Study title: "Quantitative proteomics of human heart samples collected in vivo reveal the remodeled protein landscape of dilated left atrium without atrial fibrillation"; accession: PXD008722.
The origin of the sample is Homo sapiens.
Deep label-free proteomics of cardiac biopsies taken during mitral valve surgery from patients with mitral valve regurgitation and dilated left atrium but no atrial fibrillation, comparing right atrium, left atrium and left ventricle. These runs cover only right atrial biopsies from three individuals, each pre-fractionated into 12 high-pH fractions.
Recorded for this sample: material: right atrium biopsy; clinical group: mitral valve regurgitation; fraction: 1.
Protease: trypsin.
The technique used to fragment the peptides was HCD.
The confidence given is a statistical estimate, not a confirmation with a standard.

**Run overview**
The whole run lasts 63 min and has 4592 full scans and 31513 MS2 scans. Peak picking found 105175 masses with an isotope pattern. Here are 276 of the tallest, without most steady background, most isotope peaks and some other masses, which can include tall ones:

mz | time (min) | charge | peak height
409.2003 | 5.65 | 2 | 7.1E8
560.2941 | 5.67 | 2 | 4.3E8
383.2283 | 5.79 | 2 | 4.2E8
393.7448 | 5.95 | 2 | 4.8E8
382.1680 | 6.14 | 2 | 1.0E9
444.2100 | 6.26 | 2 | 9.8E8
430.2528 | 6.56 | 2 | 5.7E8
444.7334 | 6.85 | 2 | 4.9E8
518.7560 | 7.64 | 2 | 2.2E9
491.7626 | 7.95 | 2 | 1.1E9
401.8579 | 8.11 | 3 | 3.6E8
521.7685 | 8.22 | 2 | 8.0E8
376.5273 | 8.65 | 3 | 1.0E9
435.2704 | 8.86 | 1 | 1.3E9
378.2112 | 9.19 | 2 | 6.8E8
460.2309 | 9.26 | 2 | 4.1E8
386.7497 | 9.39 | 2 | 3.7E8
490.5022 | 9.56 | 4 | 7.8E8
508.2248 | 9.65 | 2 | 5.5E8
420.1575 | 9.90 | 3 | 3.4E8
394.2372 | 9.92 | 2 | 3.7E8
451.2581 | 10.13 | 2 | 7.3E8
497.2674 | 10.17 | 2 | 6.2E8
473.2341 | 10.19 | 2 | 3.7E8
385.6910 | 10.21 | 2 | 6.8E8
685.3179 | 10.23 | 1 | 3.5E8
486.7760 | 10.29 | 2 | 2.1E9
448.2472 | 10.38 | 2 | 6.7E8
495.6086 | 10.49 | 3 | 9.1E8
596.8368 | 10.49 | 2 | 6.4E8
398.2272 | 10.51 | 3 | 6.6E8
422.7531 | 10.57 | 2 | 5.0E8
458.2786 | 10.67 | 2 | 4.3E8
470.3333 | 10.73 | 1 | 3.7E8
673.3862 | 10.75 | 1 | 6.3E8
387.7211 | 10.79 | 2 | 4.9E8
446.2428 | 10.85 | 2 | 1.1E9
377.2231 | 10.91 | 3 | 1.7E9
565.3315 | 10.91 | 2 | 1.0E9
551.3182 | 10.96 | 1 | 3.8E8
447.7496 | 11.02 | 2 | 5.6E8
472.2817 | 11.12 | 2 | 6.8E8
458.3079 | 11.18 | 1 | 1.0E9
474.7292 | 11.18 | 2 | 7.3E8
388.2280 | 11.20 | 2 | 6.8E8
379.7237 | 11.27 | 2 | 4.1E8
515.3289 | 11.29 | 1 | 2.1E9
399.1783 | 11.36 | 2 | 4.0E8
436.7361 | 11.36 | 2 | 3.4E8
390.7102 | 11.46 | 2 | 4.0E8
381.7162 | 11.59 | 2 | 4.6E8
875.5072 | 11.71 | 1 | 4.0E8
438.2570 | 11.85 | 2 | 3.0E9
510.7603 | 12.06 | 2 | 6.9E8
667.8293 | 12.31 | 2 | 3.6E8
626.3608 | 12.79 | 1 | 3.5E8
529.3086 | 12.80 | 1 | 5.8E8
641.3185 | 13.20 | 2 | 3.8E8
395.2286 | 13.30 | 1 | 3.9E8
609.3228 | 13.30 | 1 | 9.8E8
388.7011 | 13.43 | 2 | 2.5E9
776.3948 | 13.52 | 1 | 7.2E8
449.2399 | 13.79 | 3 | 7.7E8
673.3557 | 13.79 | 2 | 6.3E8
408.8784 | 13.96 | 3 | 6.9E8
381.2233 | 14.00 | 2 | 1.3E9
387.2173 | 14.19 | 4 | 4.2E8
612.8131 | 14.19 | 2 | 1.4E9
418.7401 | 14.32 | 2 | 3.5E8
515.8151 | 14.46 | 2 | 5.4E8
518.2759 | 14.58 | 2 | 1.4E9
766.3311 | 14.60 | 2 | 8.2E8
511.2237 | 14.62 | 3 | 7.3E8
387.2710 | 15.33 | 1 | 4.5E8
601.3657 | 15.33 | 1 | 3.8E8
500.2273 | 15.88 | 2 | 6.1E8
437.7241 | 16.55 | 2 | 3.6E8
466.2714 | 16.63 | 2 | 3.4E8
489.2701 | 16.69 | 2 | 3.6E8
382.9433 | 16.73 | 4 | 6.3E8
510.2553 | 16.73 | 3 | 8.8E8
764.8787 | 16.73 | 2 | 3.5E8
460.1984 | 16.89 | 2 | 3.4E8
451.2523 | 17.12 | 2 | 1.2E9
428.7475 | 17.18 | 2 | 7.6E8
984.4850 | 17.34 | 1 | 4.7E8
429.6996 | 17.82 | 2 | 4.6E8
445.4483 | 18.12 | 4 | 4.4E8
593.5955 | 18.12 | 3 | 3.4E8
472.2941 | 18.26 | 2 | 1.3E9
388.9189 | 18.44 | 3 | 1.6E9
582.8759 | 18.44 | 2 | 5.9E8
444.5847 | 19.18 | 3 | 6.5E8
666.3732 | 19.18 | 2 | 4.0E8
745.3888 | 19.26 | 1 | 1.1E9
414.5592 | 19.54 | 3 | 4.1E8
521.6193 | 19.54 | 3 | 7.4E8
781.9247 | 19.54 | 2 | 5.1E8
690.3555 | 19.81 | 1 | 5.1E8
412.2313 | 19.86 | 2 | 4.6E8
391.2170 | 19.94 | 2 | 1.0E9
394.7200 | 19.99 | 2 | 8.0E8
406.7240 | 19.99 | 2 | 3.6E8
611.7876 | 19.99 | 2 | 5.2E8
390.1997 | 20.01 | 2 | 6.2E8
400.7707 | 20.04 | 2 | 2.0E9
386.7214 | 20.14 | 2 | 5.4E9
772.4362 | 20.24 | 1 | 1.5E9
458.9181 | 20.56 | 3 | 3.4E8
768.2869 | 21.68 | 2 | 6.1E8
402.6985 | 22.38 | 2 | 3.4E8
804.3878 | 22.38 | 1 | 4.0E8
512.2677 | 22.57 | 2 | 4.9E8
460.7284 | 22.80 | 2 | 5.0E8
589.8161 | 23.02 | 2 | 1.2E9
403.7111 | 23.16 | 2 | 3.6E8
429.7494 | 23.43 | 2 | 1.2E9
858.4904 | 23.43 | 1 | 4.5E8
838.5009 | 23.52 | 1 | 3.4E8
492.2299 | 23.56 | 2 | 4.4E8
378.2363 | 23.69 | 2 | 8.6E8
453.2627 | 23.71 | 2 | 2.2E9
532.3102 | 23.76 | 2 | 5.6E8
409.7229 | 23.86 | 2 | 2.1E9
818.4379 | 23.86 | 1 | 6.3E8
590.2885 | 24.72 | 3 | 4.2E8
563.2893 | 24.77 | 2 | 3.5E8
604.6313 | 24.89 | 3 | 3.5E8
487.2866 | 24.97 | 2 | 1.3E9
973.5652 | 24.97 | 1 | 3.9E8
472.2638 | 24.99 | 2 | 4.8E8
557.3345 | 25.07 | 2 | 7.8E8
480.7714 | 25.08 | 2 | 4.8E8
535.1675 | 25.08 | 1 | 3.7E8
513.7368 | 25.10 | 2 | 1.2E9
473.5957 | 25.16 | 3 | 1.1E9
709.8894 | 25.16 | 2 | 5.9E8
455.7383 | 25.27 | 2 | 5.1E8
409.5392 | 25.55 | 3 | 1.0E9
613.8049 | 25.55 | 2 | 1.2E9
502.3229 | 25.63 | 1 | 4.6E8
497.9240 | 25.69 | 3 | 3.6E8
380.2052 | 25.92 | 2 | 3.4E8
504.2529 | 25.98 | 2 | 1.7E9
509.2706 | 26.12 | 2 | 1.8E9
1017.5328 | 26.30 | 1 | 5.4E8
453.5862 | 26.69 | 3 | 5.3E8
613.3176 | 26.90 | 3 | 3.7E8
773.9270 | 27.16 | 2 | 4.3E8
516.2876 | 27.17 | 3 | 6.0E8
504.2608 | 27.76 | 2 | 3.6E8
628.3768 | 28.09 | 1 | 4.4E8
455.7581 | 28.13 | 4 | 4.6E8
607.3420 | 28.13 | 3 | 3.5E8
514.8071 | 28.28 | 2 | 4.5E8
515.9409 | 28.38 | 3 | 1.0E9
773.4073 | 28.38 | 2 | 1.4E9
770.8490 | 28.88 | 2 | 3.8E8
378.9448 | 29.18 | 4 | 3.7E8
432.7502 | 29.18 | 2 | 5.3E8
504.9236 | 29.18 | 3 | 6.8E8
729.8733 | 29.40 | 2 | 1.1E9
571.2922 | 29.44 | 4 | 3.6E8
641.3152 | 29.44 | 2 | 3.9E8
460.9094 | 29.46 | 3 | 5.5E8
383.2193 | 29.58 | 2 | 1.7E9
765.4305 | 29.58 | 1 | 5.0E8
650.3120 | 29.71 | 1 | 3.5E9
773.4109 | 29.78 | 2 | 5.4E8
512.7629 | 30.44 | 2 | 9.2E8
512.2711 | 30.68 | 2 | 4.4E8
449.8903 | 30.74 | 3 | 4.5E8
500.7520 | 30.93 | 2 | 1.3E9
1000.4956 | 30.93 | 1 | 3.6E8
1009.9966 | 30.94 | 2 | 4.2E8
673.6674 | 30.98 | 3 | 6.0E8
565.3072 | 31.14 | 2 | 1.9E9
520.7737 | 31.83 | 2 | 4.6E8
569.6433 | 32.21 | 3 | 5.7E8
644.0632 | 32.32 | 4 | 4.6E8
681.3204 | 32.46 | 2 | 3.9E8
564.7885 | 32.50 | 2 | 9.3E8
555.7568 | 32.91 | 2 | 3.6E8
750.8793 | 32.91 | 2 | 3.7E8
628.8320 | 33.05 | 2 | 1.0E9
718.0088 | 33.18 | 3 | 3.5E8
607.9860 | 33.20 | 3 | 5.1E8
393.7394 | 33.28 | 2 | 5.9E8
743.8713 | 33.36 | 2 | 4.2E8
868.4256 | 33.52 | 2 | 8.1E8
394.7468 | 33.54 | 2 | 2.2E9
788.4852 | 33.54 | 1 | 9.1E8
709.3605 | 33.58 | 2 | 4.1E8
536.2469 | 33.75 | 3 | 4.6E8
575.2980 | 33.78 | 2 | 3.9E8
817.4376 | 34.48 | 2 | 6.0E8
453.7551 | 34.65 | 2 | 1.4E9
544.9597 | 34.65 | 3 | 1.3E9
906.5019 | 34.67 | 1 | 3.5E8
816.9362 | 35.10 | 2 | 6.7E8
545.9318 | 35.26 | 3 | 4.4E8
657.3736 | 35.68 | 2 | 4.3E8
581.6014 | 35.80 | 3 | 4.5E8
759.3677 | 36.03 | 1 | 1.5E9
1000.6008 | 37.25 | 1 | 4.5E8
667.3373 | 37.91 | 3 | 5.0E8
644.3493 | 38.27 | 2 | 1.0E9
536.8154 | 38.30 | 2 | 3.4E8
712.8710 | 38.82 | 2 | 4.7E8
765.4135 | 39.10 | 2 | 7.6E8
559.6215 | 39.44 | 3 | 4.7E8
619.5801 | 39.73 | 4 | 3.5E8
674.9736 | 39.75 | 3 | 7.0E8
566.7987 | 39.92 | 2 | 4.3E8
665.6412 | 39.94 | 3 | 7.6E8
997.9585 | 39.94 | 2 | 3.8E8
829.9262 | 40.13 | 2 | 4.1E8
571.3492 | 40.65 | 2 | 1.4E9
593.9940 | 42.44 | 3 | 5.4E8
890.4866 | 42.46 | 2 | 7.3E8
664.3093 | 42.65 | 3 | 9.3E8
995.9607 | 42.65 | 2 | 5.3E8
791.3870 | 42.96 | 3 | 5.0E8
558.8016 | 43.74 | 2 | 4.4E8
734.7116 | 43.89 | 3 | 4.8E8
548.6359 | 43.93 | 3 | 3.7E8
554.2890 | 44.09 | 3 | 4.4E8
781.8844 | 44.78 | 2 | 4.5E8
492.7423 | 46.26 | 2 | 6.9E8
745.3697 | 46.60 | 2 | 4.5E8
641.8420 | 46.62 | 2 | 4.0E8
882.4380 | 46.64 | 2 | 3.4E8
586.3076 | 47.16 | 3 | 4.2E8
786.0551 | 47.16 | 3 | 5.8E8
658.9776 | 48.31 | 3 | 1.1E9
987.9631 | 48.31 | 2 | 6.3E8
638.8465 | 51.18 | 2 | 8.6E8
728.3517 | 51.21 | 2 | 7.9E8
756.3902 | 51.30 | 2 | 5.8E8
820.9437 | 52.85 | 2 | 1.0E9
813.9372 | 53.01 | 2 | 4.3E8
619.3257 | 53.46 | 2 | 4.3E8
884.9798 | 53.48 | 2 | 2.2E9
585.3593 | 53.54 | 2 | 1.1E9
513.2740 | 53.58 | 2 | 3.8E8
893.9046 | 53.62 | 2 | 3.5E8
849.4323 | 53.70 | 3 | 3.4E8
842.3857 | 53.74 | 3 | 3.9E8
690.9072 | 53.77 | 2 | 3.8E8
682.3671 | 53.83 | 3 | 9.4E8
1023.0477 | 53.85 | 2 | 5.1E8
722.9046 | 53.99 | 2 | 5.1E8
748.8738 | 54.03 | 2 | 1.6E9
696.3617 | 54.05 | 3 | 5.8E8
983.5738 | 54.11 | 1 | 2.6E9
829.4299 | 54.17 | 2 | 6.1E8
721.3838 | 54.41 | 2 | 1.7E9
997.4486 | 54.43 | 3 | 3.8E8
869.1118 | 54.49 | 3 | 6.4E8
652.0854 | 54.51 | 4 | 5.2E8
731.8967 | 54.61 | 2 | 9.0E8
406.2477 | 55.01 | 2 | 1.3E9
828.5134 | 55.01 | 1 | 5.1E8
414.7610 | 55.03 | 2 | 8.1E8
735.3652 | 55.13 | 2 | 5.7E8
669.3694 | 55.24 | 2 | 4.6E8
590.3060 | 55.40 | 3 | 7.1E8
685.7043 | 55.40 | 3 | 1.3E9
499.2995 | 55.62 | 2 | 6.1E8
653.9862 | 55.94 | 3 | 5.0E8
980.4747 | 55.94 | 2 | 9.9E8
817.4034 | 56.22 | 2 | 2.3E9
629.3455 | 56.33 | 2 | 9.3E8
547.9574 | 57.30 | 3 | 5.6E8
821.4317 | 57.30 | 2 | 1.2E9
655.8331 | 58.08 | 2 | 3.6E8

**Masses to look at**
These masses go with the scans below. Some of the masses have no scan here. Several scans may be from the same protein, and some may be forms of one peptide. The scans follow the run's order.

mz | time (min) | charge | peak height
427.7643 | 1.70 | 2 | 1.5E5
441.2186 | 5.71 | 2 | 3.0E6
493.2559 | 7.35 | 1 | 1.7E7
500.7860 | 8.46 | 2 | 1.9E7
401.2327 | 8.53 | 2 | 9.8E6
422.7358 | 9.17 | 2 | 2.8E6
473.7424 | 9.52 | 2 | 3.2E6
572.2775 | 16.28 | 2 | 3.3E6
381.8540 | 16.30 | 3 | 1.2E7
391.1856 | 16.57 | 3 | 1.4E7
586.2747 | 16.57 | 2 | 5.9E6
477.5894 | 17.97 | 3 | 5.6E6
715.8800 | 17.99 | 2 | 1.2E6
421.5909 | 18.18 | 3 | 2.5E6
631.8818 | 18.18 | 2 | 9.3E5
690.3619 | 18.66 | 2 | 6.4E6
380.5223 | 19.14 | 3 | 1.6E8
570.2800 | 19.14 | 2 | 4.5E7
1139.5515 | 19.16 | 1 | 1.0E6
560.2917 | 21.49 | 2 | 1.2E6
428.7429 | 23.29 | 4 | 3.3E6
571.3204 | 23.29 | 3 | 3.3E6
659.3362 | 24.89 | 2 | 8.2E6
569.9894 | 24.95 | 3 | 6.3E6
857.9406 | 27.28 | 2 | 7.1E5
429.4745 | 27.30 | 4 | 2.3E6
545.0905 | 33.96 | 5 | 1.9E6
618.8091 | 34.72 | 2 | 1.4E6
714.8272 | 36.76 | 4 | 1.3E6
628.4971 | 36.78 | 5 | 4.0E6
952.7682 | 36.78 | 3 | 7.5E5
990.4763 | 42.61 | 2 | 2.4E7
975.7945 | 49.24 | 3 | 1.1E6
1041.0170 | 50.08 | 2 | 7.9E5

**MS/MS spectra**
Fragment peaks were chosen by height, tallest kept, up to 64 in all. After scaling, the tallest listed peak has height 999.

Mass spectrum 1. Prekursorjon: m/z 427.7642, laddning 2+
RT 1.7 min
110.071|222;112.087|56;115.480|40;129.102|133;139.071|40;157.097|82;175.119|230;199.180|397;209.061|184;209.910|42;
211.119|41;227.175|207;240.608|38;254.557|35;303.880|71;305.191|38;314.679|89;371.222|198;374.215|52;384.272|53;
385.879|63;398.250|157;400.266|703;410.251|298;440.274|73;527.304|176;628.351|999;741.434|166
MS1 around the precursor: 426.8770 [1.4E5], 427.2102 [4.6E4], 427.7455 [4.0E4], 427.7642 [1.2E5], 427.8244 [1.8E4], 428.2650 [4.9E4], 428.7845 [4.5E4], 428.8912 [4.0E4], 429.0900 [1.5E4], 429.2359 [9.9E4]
Proposed peptide: LLTSHKR
Confidence: 98%
Runners-up: none found
Peak assignments: immonium H 110.071, immonium R-17 112.087, y1 175.119, a2 199.180, b2 227.175, y5^2 314.679, y6^2 371.222, y3 440.274, y4 527.304, y5 628.351, y6 741.434

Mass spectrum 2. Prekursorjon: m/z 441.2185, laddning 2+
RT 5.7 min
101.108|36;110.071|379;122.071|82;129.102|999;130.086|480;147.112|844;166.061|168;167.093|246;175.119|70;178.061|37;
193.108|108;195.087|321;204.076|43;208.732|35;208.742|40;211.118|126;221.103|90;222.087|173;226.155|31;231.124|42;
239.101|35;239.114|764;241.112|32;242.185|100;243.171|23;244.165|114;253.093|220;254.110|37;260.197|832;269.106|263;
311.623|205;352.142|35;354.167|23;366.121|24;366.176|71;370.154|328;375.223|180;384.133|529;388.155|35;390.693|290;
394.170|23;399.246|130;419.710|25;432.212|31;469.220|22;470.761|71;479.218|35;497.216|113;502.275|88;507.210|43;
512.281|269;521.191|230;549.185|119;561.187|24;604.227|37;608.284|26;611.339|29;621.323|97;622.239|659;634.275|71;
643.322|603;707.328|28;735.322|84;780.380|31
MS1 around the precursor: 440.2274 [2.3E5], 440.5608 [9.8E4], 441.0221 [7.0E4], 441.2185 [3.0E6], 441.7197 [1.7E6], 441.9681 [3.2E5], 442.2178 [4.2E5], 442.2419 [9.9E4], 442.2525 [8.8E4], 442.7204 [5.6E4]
Proposed peptide: THMHDLK
Confidence: 99%
Runners-up: none found
Peak assignments: immonium K 101.108, immonium H 110.071, y1-18 129.102, y1-17 130.086, y1 147.112, a2 211.118, b2-18 221.103, b2 239.114, int(HM-28) 241.112, y2-18 242.185, y2-17 243.171, int(HD) 253.093, b4^2 254.110, y2 260.197, int(HM) 269.106, b5^2 311.623, b3-18 352.142, int(HDL) 366.176, b3 370.154, y3 375.223, int(MHD) 384.133, y6^2 390.693, p-18^2 432.212, a4 479.218, int(MHDL) 497.216, b4 507.210, y4 512.281, int(HMHD) 521.191, b5-18 604.227, b5 622.239, y5 643.322, a6 707.328, b6 735.322, y6 780.380

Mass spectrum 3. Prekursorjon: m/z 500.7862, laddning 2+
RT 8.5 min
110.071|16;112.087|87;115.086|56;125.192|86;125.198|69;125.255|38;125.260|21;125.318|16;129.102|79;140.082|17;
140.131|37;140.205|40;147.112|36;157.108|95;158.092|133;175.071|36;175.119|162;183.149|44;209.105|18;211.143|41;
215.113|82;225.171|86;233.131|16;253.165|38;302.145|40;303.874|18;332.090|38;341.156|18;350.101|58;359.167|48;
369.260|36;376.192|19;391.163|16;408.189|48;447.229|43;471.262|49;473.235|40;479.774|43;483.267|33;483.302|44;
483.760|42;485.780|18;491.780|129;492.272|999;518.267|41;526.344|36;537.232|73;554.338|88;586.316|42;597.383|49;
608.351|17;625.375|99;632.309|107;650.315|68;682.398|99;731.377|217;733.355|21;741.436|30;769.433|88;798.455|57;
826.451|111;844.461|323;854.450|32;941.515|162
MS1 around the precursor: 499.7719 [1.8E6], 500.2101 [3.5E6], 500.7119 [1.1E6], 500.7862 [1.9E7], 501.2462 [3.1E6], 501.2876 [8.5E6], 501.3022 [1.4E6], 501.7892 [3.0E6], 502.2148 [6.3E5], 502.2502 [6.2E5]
Proposed peptide: RLVNAAGSGR
Confidence: 99%
Runners-up: none found
Peak assignments: immonium R-17 112.087, y1-18 157.108, y1-17 158.092, y1 175.119, y2-17 215.113, b2-17 253.165, y3-17 302.145, y4-17 359.167, b3 369.260, y4 376.192, y5 447.229, b4 483.302, p-18^2 491.780, p-17^2 492.272, y6 518.267, a5 526.344, b5 554.338, a6 597.383, b6-17 608.351, b6 625.375, y7 632.309, b7 682.398, y8 731.377, a8 741.436, b8 769.433, a9 798.455, b9 826.451, y9 844.461

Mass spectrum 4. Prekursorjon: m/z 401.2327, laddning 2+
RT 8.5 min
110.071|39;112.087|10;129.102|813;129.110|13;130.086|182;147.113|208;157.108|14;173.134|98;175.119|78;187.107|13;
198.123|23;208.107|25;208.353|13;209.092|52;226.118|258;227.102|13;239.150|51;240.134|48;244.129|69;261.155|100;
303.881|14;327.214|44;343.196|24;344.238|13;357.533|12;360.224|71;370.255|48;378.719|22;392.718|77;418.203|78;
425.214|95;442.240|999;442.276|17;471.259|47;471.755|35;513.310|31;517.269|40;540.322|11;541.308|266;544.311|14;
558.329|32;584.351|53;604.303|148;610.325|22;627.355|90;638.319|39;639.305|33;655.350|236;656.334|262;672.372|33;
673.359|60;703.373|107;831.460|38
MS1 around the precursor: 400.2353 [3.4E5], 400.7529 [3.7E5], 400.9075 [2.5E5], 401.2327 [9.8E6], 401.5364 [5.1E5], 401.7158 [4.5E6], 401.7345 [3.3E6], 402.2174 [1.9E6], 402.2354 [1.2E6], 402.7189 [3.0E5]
Proposed peptide: RGLDVNK
Confidence: 90%
Runners-up: none found
Peak assignments: immonium R-17 112.087, y1-18 129.102, y1-17 130.086, y1 147.113, y2-17 244.129, y2 261.155, b3 327.214, y3-17 343.196, y3 360.224, p-17^2 392.718, b4-17 425.214, b4 442.240, a5 513.310, b5 541.308, a6 627.355, b6-17 638.319, b6 655.350

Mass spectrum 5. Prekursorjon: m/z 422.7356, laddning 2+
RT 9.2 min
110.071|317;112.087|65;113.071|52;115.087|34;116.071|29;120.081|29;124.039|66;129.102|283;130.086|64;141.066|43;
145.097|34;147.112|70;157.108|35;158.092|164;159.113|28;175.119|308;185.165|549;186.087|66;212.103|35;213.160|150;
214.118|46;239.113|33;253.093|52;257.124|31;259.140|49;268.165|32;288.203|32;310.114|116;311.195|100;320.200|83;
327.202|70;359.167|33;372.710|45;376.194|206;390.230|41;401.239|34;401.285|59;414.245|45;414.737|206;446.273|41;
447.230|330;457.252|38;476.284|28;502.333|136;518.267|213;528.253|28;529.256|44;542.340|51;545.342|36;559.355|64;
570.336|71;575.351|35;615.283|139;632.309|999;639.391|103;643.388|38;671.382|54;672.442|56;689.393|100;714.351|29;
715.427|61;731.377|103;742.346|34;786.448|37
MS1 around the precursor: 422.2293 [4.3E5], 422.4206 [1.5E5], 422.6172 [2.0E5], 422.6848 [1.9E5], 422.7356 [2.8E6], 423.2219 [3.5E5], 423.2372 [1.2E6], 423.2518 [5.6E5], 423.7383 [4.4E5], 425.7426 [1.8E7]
Against scan 3, this peptide measures about 156.10 Da lighter. Shared peaks include scan 3's y1, y4, y5, y6, y7 and y8. Moved by the same mass: scan 3's b3 to 213.160 (b2 here), b4 to 327.202 (b3 here).
Proposed peptide: LVNAAGSGR
Confidence: 99%
Runners-up: none found
Peak assignments: immonium R-17 112.087, y1-18 157.108, y1-17 158.092, y1 175.119, a2 185.165, int(NA) 186.087, b2 213.160, int(VN) 214.118, int(NAA) 257.124, b3 327.202, y4-17 359.167, y4 376.194, y5 447.230, y6 518.267, y7-17 615.283, y7 632.309, y8-17 714.351, y8 731.377

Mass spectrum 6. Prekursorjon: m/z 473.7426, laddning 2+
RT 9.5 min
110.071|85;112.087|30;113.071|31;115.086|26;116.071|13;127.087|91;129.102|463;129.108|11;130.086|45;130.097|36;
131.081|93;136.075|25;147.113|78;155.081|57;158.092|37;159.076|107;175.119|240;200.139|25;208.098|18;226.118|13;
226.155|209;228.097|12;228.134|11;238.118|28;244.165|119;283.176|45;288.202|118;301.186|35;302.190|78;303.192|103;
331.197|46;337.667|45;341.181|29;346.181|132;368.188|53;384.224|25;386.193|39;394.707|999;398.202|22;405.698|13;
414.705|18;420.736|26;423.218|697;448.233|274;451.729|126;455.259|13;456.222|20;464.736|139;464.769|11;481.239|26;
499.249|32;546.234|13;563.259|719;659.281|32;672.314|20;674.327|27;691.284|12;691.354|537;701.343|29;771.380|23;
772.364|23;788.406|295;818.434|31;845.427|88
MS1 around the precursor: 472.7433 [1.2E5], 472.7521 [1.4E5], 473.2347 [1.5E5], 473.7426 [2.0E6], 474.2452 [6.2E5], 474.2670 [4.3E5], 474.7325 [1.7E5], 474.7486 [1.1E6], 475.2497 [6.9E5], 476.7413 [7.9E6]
Proposed peptide: TGPKDC[Carbamidomethyl]LR
Confidence: 99%
Runners-up: none found
Peak assignments: immonium R-17 112.087, int(GP-28) 127.087, a2 131.081, int(GP) 155.081, y1-17 158.092, b2 159.076, y1 175.119, int(PK) 226.155, a3 228.134, b3-18 238.118, int(GPK) 283.176, y2 288.202, y5-17^2 337.667, int(PKD) 341.181, y5^2 346.181, b4 384.224, y6-17^2 386.193, y6^2 394.707, int(GPKD) 398.202, y7-17^2 414.705, y7^2 423.218, y3 448.233, p-18^2 464.736, b5-18 481.239, b5 499.249, y4-17 546.234, y4 563.259, b6 659.281, y5-17 674.327, y5 691.354, y6-17 771.380, b7 772.364, y6 788.406, y7 845.427

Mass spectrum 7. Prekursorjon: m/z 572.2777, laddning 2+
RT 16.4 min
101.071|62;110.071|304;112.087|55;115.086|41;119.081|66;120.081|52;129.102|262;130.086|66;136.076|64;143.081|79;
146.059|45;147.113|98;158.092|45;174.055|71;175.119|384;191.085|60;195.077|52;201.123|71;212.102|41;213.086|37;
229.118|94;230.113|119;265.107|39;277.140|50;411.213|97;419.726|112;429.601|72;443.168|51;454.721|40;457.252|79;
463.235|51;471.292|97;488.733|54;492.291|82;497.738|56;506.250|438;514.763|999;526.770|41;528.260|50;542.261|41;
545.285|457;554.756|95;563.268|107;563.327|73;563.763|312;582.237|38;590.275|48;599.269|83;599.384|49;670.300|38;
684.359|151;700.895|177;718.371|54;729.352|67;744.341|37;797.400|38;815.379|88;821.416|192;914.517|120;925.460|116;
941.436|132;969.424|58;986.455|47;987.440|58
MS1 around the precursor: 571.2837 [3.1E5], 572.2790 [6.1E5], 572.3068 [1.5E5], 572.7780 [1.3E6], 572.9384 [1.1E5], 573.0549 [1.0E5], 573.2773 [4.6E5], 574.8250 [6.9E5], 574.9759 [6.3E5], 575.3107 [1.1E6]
Proposed peptide: DW[Trp->Kynurenin]HRPC[Carbamidomethyl]LR
Confidence: 90%
Runners-up: none found
Peak assignments: immonium H 110.071, immonium R-17 112.087, y1-17 158.092, y1 175.119, y6-17^2 411.213, y6^2 419.726, b3 443.168, y7-17^2 506.250, y7^2 514.763, y4-17 528.260, y4 545.285, p-18^2 563.268, p-17^2 563.763, b4-17 582.237, b4 599.269, y5-17 684.359, y6-17 821.416

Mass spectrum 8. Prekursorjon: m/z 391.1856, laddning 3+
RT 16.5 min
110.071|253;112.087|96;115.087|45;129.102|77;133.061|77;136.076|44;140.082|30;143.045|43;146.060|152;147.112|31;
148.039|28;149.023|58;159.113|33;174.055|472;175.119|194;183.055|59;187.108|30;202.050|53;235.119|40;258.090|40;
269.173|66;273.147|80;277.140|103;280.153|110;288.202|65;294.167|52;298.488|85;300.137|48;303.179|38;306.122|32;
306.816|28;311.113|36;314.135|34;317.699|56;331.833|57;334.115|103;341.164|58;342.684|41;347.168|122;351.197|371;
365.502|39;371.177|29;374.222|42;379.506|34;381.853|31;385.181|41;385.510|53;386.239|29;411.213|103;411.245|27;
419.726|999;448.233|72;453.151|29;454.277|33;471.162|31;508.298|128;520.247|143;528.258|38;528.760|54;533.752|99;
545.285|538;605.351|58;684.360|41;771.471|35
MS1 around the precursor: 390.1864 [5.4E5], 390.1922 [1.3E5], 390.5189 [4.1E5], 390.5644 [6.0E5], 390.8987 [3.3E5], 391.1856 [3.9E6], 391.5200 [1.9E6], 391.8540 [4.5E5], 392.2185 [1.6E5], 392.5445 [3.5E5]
Against scan 7, this peptide measures about 27.99 Da heavier. Shared peaks include that scan's y1, y4 and y6^2. Shifted by that mass, divided by the ion's charge: that scan's b3 to 471.162, y7^2 to 528.760.
Proposed peptide: DW[Dioxidation]HRPC[Carbamidomethyl]LR
Confidence: 90%
Runners-up: none found
Peak assignments: immonium H 110.071, immonium R-17 112.087, y1 175.119, int(PC[Carbamidomethyl]) 258.090, y4^2 273.147, y6^3 280.153, y2 288.202, int(HR) 294.167, b4^2 314.135, y5-17^2 342.684, y5^2 351.197, int(PC[Carbamidomethyl]L) 371.177, p-18^3 385.181, p-17^3 385.510, y6-17^2 411.213, y6^2 419.726, y3 448.233, b3-18 453.151, b3 471.162, y7-17^2 520.247, y4-17 528.258, y7^2 528.760, y4 545.285, y5-17 684.360

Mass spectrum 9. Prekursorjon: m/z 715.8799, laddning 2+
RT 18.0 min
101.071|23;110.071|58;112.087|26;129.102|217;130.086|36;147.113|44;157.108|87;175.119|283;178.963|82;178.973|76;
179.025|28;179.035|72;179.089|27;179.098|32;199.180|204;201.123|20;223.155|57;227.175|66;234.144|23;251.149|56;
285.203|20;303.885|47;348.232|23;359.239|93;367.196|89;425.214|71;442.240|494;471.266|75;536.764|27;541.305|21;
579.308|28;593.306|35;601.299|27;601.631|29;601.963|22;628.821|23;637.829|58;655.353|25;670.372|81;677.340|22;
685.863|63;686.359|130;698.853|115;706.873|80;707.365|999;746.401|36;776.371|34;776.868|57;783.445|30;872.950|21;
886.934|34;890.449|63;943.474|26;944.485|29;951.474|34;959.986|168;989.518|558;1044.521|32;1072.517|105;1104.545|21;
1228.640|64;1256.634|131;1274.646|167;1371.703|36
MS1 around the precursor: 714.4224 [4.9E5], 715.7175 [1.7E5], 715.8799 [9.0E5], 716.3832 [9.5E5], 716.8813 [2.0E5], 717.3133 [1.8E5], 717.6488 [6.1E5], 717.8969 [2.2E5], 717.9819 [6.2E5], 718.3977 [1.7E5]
Compared with scan 4, the neutral mass is about 629.29 Da heavier. Shared peaks include that scan's b4, b5 and b6. Shifted by that mass: scan 4's y2 to 890.449 (y7 here), y3 to 989.518 (y8 here).
Proposed peptide: RGLDVNKC[Carbamidomethyl]EIAR
Confidence: 99%
Runners-up: none found
Peak assignments: immonium R-17 112.087, y1-18 157.108, y1 175.119, y3 359.239, b4-17 425.214, b4 442.240, b9^2 536.764, b5 541.305, b10^2 593.306, b11^2 628.821, y11^2 637.829, b6 655.353, p-18^2 706.873, p-17^2 707.365, b7 783.445, y7 890.449, b8 943.474, b8 13C 944.485, y8 989.518, a9 1044.521, b9 1072.517, y9 1104.545, a11 1228.640, b11 1256.634, y11 1274.646

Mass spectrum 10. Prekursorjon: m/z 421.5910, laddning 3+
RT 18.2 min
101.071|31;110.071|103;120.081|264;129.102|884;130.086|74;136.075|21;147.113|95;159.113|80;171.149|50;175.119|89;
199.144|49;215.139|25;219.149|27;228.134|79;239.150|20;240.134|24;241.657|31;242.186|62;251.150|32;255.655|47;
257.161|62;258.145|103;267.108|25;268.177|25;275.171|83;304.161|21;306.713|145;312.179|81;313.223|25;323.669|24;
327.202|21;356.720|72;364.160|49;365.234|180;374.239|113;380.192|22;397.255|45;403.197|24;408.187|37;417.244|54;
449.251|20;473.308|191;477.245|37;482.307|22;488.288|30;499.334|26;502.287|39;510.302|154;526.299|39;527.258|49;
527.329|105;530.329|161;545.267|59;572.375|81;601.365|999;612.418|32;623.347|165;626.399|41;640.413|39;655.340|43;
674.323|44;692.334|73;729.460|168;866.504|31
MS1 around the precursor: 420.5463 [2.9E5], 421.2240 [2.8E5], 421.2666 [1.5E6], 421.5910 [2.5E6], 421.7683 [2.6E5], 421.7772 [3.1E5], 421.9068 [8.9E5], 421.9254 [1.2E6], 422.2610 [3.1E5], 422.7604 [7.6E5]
Proposed peptide: KRLELPEHLK
Confidence: 99%
Runners-up: none found
Peak assignments: immonium H 110.071, y1-18 129.102, y1-17 130.086, y1 147.113, y2-18 242.186, b4-17^2 255.655, b2-17 268.177, y5^2 312.179, y3 397.255, a4 499.334, b8^2 502.287, b4-17 510.302, y4 526.299, b4 527.329, a5 612.418, y5 623.347, b5 640.413, b7 866.504
Apparently also in the isolation window: GKGASGSFVVVQK (3+, m/z 421.91): y2 275.171, y3 374.239, y4 473.308, b7 545.267, y5 572.375, b8 692.334

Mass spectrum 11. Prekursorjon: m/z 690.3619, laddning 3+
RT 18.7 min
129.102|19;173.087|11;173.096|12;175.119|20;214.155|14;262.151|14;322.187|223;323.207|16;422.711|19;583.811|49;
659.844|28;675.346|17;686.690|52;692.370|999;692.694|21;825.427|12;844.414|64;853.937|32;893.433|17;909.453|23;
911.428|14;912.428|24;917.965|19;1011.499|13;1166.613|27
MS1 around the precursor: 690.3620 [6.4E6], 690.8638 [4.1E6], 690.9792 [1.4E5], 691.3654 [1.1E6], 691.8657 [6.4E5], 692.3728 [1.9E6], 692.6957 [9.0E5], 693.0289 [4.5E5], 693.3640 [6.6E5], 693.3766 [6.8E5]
Proposed peptide: KLTGLPGDESPVVMHHHGR as its M+2 isotope
Confidence: 45%
Runners-up: something else [55%]
Peak assignments: y1 175.119, b17-18^2 909.453

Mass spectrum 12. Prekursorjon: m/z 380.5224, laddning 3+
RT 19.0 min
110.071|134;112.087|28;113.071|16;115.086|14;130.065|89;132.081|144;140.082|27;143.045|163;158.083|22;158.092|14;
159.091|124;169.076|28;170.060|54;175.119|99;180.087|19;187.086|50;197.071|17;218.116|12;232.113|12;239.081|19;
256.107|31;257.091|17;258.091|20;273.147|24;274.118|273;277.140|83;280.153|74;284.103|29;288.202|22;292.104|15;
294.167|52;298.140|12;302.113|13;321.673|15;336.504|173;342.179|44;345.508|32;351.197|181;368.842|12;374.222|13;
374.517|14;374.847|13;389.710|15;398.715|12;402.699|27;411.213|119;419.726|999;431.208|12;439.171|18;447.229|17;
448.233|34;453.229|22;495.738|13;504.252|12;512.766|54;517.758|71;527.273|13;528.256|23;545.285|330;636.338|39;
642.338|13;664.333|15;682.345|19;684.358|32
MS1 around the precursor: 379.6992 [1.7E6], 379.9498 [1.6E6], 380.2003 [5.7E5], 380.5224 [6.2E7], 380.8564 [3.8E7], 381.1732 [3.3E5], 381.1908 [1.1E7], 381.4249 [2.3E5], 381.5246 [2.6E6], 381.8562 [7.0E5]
Relative to scan 7, this peptide measures about 4.00 Da lighter. The peaks in common include that scan's y1, y4 and y6^2. Shifted by that mass, divided by the ion's charge: that scan's b3 to 439.171, y7^2 to 512.766.
Proposed peptide: DWHRPC[Carbamidomethyl]LR
Confidence: 99%
Runners-up: none found
Peak assignments: immonium H 110.071, immonium R-17 112.087, y1-17 158.092, immonium W 159.091, y1 175.119, int(PC[Carbamidomethyl]) 258.091, y4^2 273.147, a2 274.118, y6^3 280.153, b2-18 284.103, y2 288.202, int(HR) 294.167, b4^2 298.140, b2 302.113, y7^3 342.179, y5^2 351.197, p-18^3 374.517, p-17^3 374.847, y6-17^2 411.213, y6^2 419.726, y3-17 431.208, b3 439.171, y3 448.233, y7-17^2 504.252, y7^2 512.766, y4-18 527.273, y4-17 528.256, y4 545.285, y5-17 684.358

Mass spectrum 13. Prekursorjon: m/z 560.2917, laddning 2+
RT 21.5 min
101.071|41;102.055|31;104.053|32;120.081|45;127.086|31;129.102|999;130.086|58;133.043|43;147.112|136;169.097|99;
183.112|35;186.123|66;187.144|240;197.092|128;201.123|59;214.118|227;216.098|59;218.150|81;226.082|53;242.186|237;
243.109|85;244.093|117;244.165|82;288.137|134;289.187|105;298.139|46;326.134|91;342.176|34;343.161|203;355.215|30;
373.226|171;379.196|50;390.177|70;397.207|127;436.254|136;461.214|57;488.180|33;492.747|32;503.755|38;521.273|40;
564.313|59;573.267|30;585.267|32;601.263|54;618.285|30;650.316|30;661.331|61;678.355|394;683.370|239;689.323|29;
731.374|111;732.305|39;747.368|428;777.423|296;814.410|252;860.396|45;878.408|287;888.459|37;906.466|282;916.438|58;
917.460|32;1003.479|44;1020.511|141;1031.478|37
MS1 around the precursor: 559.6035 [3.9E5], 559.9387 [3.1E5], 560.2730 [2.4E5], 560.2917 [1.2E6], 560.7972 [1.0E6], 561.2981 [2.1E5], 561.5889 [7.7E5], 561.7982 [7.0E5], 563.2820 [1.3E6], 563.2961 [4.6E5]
Proposed peptide: VNEVNQFAAK
Confidence: 99%
Runners-up: none found
Peak assignments: immonium Q 101.071, immonium E 102.055, immonium F 120.081, y1-18 129.102, y1-17 130.086, y1 147.112, a2 186.123, b2-17 197.092, y2-17 201.123, b2 214.118, y2 218.150, y3 289.187, b3-17 326.134, int(VNQ) 342.176, b3 343.161, int(NQF) 390.177, y4 436.254, int(NQFA) 461.214, y5 564.313, y6-17 661.331, y6 678.355, y7 777.423, y8-18 888.459, y8 906.466, y9-17 1003.479, y9 1020.511

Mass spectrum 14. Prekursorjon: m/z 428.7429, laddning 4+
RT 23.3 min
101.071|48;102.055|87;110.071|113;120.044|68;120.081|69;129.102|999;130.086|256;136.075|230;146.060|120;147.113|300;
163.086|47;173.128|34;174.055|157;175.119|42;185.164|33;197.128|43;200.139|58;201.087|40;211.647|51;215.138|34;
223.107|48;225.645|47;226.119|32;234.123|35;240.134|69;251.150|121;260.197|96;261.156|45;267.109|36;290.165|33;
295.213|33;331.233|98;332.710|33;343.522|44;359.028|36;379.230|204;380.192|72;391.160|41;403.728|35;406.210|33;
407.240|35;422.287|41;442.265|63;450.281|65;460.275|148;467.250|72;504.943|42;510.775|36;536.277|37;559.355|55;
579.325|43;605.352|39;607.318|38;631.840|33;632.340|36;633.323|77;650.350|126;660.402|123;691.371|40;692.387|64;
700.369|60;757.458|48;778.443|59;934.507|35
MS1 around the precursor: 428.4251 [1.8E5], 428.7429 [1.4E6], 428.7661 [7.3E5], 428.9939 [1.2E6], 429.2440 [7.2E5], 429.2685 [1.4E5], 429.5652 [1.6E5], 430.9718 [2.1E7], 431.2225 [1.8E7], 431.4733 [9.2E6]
Proposed peptide: AKLHELNQKW[Trp->Kynurenin]EALK
Confidence: 90%
Runners-up: none found
Peak assignments: immonium Q 101.071, immonium E 102.055, immonium H 110.071, y1-18 129.102, y1-17 130.086, y1 147.113, b2 200.139, b4^2 225.645, y2 260.197, b5^2 290.165, b3-18 295.213, y3 331.233, int(LHE) 380.192, int(W[Trp->Kynurenin]EA) 391.160, b7^2 403.728, a4 422.287, y4-18 442.265, b4 450.281, y4 460.275, y11^3 467.250, y12^3 504.943, y8^2 510.775, b5 579.325, y10^2 631.840, y5-18 632.340, y5-17 633.323, y5 650.350, y11^2 700.369, y6 778.443, b8 934.507

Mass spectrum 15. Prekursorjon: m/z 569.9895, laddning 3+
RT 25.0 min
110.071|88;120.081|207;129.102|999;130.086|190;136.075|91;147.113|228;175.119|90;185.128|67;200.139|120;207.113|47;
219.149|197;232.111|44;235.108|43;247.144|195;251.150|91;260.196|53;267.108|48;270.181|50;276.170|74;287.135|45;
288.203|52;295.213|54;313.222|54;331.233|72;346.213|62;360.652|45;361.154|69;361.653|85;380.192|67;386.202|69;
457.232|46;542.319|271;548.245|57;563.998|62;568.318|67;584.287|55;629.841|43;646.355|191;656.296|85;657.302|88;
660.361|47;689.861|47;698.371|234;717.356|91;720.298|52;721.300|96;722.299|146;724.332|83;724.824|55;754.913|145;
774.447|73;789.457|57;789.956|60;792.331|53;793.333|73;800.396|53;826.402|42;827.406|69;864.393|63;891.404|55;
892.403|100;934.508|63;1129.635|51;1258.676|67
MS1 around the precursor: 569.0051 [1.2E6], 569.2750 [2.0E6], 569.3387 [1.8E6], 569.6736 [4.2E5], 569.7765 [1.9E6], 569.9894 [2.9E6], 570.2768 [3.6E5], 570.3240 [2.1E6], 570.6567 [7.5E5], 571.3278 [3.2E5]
Against scan 14, this peptide measures about 4.00 Da lighter. The peaks in common include scan 14's b2, b8, y1, y2 and y3. Moved by the same mass, divided by the ion's charge: scan 14's y5 to 646.355, y6 to 774.447, y10^2 to 629.841, y11^2 to 698.371.
Proposed peptide: AKLHELNQKWEALK
Confidence: 99%
Runners-up: none found
Peak assignments: immonium H 110.071, y1-18 129.102, y1-17 130.086, y1 147.113, b2 200.139, y2 260.196, b3-18 295.213, b3 313.222, y3 331.233, int(LHE) 380.192, y10^2 629.841, y5 646.355, y11-17^2 689.861, y11^2 698.371, y12^2 754.913, y6 774.447, b8 934.508, y9 1129.635, y10 1258.676

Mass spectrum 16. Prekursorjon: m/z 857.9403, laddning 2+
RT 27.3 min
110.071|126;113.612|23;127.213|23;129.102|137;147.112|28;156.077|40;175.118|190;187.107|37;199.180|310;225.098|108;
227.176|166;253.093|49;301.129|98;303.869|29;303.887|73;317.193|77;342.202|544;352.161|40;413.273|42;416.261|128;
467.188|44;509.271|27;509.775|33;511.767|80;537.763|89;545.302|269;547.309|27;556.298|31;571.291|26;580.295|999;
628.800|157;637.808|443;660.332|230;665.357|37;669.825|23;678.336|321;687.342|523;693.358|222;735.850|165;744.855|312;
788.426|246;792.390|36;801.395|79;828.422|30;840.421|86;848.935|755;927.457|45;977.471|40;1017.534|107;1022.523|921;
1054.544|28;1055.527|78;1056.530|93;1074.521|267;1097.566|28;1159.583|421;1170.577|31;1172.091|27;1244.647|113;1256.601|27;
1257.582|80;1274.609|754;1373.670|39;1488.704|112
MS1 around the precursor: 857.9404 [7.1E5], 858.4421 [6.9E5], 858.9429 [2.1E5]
Proposed peptide: LIDVN[Deamidated]HYAKDEVAAR
Confidence: 99%
Runners-up: none found
Peak assignments: immonium H 110.071, y1 175.118, a2 199.180, int(N[Deamidated]H-28) 225.098, b2 227.176, int(N[Deamidated]H) 253.093, int(HY) 301.129, y3 317.193, b3 342.202, int(VN[Deamidated]H) 352.161, y4 416.261, int(DVN[Deamidated]H) 467.188, y9^2 511.767, y5 545.302, b5 556.298, y10-18^2 571.291, y10^2 580.295, y11-18^2 628.800, y11^2 637.808, y6 660.332, a6 665.357, y12-18^2 678.336, y12^2 687.342, b6 693.358, y13-18^2 735.850, y13^2 744.855, y7 788.426, y14-18^2 792.390, y14^2 801.395, p-18^2 848.935, b8 927.457, y9 1022.523, y10 1159.583, b10 1170.577, y11-18 1256.601, y11-17 1257.582, y11 1274.609, y12 1373.670, y13 1488.704

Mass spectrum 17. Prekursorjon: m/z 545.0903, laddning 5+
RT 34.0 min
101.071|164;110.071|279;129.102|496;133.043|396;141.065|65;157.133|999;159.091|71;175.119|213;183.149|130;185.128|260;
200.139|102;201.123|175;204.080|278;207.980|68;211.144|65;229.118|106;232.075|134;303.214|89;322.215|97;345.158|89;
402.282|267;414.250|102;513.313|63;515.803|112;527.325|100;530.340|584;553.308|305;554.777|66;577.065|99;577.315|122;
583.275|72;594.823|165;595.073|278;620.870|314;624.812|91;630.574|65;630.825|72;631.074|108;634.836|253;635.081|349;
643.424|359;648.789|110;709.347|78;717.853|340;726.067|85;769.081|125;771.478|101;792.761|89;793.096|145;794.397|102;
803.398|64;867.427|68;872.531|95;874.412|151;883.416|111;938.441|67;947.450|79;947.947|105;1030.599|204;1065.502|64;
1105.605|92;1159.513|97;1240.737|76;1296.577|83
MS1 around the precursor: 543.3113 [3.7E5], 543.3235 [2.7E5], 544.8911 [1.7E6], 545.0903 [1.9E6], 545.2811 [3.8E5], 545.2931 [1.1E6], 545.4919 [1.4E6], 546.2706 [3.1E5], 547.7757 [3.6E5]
Proposed peptide: ALC[Carbamidomethyl]AEADRLQQSHPLSATQIQVKR as its M+1 isotope
Confidence: 95%
Runners-up: none found
Peak assignments: immonium Q 101.071, immonium H 110.071, immonium C(cam) 133.043, a2 157.133, y1 175.119, int(PL-28) 183.149, b2 185.128, int(LS) 201.123, int(C[Carbamidomethyl]A-28) 204.080, int(PL) 211.144, int(C[Carbamidomethyl]A) 232.075, y2 303.214, y5^2 322.215, b3 345.158, y3 402.282, y11^3 414.250, y4-17 513.313, y9^2 515.803, y4 530.340, y11^2 620.870, y5 643.424, y19^3 726.067, y20^3 769.081, y6 771.478, y21^3 792.761, y21^3 13C 793.096, y7 872.531, y9 1030.599, y11 1240.737

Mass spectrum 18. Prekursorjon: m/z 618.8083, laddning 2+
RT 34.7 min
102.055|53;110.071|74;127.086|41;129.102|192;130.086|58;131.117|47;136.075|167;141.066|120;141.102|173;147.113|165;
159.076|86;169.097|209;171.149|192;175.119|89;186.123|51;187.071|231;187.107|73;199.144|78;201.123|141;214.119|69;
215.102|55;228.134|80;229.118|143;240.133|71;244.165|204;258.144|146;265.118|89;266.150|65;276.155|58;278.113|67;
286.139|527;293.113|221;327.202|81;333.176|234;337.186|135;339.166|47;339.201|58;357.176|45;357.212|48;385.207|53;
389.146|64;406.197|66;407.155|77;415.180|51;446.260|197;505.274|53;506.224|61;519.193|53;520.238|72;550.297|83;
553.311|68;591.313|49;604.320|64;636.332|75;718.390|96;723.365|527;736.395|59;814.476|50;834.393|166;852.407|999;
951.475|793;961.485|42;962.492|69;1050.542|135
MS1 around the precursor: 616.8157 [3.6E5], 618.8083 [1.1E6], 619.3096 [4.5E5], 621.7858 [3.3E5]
Proposed peptide: ADVVESW[Trp->Kynurenin]IGEK
Confidence: 90%
Runners-up: none found
Peak assignments: immonium E 102.055, y1-18 129.102, y1-17 130.086, y1 147.113, a2 159.076, int(VV-28) 171.149, b2 187.071, int(DV-28) 187.107, int(VV) 199.144, int(VE-28) 201.123, int(DV) 215.102, int(VE) 229.118, a3 258.144, y2 276.155, int(SW[Trp->Kynurenin]) 278.113, b3 286.139, y3 333.176, a4 357.212, b4 385.207, int(ESW[Trp->Kynurenin]-18) 389.146, int(ESW[Trp->Kynurenin]) 407.155, y4 446.260, int(VESW[Trp->Kynurenin]) 506.224, int(ESW[Trp->Kynurenin]I) 520.238, y5 636.332, y6 723.365, y7-18 834.393, y7 852.407, y8 951.475, y9 1050.542

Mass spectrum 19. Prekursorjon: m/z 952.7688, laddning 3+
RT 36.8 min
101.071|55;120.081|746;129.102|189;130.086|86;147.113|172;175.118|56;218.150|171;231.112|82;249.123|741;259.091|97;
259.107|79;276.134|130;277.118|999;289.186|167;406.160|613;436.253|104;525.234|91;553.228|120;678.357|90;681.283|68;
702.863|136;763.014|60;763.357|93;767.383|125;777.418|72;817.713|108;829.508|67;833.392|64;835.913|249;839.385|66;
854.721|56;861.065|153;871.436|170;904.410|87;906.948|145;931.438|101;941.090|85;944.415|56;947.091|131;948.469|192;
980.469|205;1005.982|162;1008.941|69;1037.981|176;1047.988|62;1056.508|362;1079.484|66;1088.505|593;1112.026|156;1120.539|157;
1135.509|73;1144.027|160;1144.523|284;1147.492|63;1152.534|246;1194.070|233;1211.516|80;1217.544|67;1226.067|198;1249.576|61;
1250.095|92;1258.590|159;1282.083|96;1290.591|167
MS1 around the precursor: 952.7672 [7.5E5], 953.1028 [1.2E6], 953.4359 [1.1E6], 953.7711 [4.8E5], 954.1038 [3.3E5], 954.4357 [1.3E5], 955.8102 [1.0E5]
Compared with scan 13, this peptide measures about 1736.72 Da heavier. Recurring here: that scan's y1, y2, y3, y4, y6 and y7.
Proposed peptide: FEEFQTDM[Oxidation]AAHEERVNEVNQFAAK
Confidence: 99%
Runners-up: none found
Peak assignments: immonium Q 101.071, immonium F 120.081, y1-18 129.102, y1-17 130.086, y1 147.113, y2 218.150, a2 249.123, int(EE) 259.091, b2-18 259.107, int(FQ) 276.134, b2 277.118, y3 289.186, b3 406.160, y4 436.253, a4 525.234, b4 553.228, y6 678.357, b5 681.283, y12^2 702.863, y13^2 767.383, y7 777.418, y21^3 817.713, y14^2 835.913, y15^2 871.436, y16^2 906.948, p-64^3 931.438, p-17^3 947.091, y17-64^2 948.469, y17^2 980.469, y18-64^2 1005.982, y18^2 1037.981, y19-64^2 1056.508, y19^2 1088.505, y20-64^2 1120.539, y20-17^2 1144.027, y20-17^2 13C 1144.523, y20^2 1152.534, y21-64^2 1194.070, y21-17^2 1217.544, y21^2 1226.067, y22-64^2 1258.590, y22-17^2 1282.083, y22^2 1290.591

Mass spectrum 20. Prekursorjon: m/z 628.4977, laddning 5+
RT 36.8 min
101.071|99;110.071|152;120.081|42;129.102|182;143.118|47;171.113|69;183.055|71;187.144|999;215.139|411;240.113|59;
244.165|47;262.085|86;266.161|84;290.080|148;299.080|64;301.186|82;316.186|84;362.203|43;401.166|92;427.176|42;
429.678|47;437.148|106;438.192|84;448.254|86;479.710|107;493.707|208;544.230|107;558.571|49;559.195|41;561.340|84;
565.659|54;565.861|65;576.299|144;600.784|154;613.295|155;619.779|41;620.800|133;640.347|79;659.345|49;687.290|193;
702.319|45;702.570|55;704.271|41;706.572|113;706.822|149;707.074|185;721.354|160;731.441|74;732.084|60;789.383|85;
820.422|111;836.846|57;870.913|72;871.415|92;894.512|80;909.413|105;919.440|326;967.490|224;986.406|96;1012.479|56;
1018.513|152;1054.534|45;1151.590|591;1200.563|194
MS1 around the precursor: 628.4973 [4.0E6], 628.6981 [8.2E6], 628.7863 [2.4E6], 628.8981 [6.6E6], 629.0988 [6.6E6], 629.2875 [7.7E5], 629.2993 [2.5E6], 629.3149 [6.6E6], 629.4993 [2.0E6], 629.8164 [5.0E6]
Proposed peptide: no confident match

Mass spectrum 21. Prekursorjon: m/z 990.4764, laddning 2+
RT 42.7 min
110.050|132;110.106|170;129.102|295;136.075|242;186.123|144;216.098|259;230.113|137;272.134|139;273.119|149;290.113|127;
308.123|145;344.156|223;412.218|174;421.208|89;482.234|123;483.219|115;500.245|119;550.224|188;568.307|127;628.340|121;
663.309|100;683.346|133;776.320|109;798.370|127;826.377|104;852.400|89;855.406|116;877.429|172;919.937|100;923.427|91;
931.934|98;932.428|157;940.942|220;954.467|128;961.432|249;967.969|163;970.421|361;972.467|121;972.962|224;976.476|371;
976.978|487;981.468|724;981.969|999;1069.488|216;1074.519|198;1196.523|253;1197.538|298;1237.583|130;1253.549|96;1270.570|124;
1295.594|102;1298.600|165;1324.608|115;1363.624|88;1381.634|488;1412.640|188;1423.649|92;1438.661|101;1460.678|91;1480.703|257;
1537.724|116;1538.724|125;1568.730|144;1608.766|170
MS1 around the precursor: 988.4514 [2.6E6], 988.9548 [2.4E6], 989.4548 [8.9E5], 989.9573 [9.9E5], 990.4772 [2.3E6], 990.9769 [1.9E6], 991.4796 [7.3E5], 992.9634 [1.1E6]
Proposed peptide: GVNTGAVGSYIYDRDPE[Dehydrated]GK
Confidence: 65%
Runners-up: something else [35%]
Peak assignments: a2 129.102, immonium Y 136.075, y2-18 186.123, int(NT) 216.098, int(TGA) 230.113, int(DR) 272.134, int(NTG) 273.119, int(GSY-18) 290.113, int(GSY) 308.123, int(NTGA) 344.156, y4 412.218, int(GSYI) 421.208, b6-18 482.234, b6-17 483.219, b6 500.245, int(YDRD) 550.224, y6 683.346, y7 798.370, y16^2 855.406, y8 961.432, p-18^2 981.468, p-17^2 981.969, y9 1074.519, y10 1237.583, y11 1324.608, y12-18 1363.624, y12 1381.634, y13 1480.703, b15 1568.730, y15 1608.766

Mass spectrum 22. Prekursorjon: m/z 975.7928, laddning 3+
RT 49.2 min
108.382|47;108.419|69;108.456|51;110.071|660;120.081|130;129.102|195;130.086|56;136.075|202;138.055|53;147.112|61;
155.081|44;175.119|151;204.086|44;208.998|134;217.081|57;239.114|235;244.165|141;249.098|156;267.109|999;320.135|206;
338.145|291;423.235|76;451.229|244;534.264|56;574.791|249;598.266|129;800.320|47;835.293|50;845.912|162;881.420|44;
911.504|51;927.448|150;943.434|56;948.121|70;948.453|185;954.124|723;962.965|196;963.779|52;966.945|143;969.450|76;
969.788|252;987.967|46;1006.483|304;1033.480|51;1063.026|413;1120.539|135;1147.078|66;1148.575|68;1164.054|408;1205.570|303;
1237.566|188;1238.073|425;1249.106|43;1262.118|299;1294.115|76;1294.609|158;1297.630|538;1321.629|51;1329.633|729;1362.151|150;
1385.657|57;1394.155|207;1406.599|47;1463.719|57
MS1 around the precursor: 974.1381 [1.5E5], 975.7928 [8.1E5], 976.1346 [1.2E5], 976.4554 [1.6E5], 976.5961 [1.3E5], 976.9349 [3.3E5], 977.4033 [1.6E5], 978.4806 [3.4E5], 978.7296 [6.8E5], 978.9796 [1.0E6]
Proposed peptide: HEALM[Oxidation]SDLSAYGSSIQALREQAQSC[Carbamidomethyl]R as its M+1 isotope
Confidence: 90%
Runners-up: none found
Peak assignments: immonium H 110.071, immonium Y 136.075, y1 175.119, a2 239.114, b2-18 249.098, b2 267.109, b3-18 320.135, b3 338.145, a4 423.235, b4 451.229, b5-64 534.264, b5 598.266, b7 800.320, y15^2 845.912, y16^2 927.448, p-64^3 954.124, y17^2 962.965, p-18^3 969.450, p-17^3 969.788, y18^2 1006.483, y19^2 1063.026, y20^2 1120.539, y21^2 1164.054, y22-64^2 1205.570, y22^2 1237.566, y22^2 13C 1238.073, y23-64^2 1262.118, y23^2 1294.115, y23^2 13C 1294.609, y24-64^2 1297.630, y24^2 1329.633, y25-64^2 1362.151, y25^2 1394.155

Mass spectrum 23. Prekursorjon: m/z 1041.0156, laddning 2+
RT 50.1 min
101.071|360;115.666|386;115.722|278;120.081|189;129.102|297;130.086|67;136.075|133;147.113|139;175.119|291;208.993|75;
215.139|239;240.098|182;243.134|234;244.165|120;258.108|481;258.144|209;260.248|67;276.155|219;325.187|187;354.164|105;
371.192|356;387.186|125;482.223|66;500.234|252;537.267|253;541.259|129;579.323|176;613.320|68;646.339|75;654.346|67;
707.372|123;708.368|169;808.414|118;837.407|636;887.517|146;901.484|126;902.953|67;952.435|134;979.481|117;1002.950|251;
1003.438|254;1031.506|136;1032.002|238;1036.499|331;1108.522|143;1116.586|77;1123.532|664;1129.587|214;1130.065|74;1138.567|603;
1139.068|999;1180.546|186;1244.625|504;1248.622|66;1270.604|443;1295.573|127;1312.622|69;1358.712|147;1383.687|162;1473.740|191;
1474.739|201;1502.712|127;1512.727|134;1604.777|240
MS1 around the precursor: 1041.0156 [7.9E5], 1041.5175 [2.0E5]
Proposed peptide: LQQLFRDVEDEETW[Trp->Kynurenin]IR
Confidence: 40%
Runners-up: something else [60%]
Peak assignments: immonium Q 101.071, immonium F 120.081, y1 175.119, y4 579.323, y5 708.368, y6 837.407, b7 901.484, y7 952.435, y9 1180.546, b10 1244.625, y10 1295.573, b12 1502.712

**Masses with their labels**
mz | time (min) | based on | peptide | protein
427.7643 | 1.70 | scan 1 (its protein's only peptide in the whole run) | LLTSHKR | DKC1 (rests on one peptide)
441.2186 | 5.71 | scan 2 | THMHDLK | SEPTIN5
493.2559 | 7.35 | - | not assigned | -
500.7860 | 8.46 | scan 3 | RLVNAAGSGR | SCG2
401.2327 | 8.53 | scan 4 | RGLDVNK | CORO1C
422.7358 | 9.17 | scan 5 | LVNAAGSGR | SCG2
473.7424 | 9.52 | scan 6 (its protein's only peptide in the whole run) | TGPKDC[Carbamidomethyl]LR | STAM (rests on one peptide)
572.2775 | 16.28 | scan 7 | DW[Trp->Kynurenin]HRPC[Carbamidomethyl]LR | CRIP2
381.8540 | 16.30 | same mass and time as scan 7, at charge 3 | DW[Trp->Kynurenin]HRPC[Carbamidomethyl]LR | CRIP2
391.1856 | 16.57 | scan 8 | DW[Dioxidation]HRPC[Carbamidomethyl]LR | CRIP2
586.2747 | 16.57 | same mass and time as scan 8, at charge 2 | DW[Dioxidation]HRPC[Carbamidomethyl]LR | CRIP2
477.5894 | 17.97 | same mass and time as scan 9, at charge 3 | RGLDVNKC[Carbamidomethyl]EIAR | CORO1C
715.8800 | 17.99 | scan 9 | RGLDVNKC[Carbamidomethyl]EIAR | CORO1C
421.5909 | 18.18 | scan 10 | KRLELPEHLK | RFK
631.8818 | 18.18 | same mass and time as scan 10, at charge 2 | KRLELPEHLK | RFK
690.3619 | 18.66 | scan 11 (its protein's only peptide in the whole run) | KLTGLPGDESPVVMHHHGR as its M+2 isotope (only a guess) | AP4M1, if the peptide is right (rests on one peptide)
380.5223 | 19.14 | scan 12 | DWHRPC[Carbamidomethyl]LR | CRIP2
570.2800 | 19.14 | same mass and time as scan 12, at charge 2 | DWHRPC[Carbamidomethyl]LR | CRIP2
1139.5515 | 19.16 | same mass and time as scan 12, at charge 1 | DWHRPC[Carbamidomethyl]LR | CRIP2
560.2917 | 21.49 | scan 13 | VNEVNQFAAK | SPTAN1
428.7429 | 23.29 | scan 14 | AKLHELNQKW[Trp->Kynurenin]EALK | SPTAN1
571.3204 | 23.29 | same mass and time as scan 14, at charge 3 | AKLHELNQKW[Trp->Kynurenin]EALK | SPTAN1
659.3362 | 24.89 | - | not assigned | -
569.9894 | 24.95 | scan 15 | AKLHELNQKWEALK | SPTAN1
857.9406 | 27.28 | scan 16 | LIDVN[Deamidated]HYAKDEVAAR | SPTAN1
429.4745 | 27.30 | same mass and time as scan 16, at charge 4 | LIDVN[Deamidated]HYAKDEVAAR | SPTAN1
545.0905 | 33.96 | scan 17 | ALC[Carbamidomethyl]AEADRLQQSHPLSATQIQVKR as its M+1 isotope | SPTAN1
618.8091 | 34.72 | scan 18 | ADVVESW[Trp->Kynurenin]IGEK | SPTAN1
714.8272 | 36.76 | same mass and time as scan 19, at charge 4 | FEEFQTDM[Oxidation]AAHEERVNEVNQFAAK | SPTAN1
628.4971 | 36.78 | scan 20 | not assigned | -
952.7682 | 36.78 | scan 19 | FEEFQTDM[Oxidation]AAHEERVNEVNQFAAK | SPTAN1
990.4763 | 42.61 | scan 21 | GVNTGAVGSYIYDRDPE[Dehydrated]GK (uncertain) | CRIP2, if the peptide is right
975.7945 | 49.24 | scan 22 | HEALM[Oxidation]SDLSAYGSSIQALREQAQSC[Carbamidomethyl]R as its M+1 isotope | SPTAN1
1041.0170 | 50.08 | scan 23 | LQQLFRDVEDEETW[Trp->Kynurenin]IR (only a guess) | SPTAN1, if the peptide is right

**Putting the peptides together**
- Scans 3 and 5: 2 peptides of Secretogranin-2 (SCG2, P13521). These scans cover residues 316-325 of its 617 residues.
- Scans 4 and 9: 2 peptides of Coronin-1C (CORO1C, Q9ULV4). These scans cover residues 323-334 of its 474 residues.
- Scans 13, 14, 15, 16, 17, 18, 19 and 22: 7 peptides of Spectrin alpha chain, non-erythrocytic 1 (SPTAN1, Q13813). These scans cover residues 191-214, 313-336, 638-652, 863-876, 932-957 and 1985-1995 of its 2472 residues. Scan 23 may belong here too.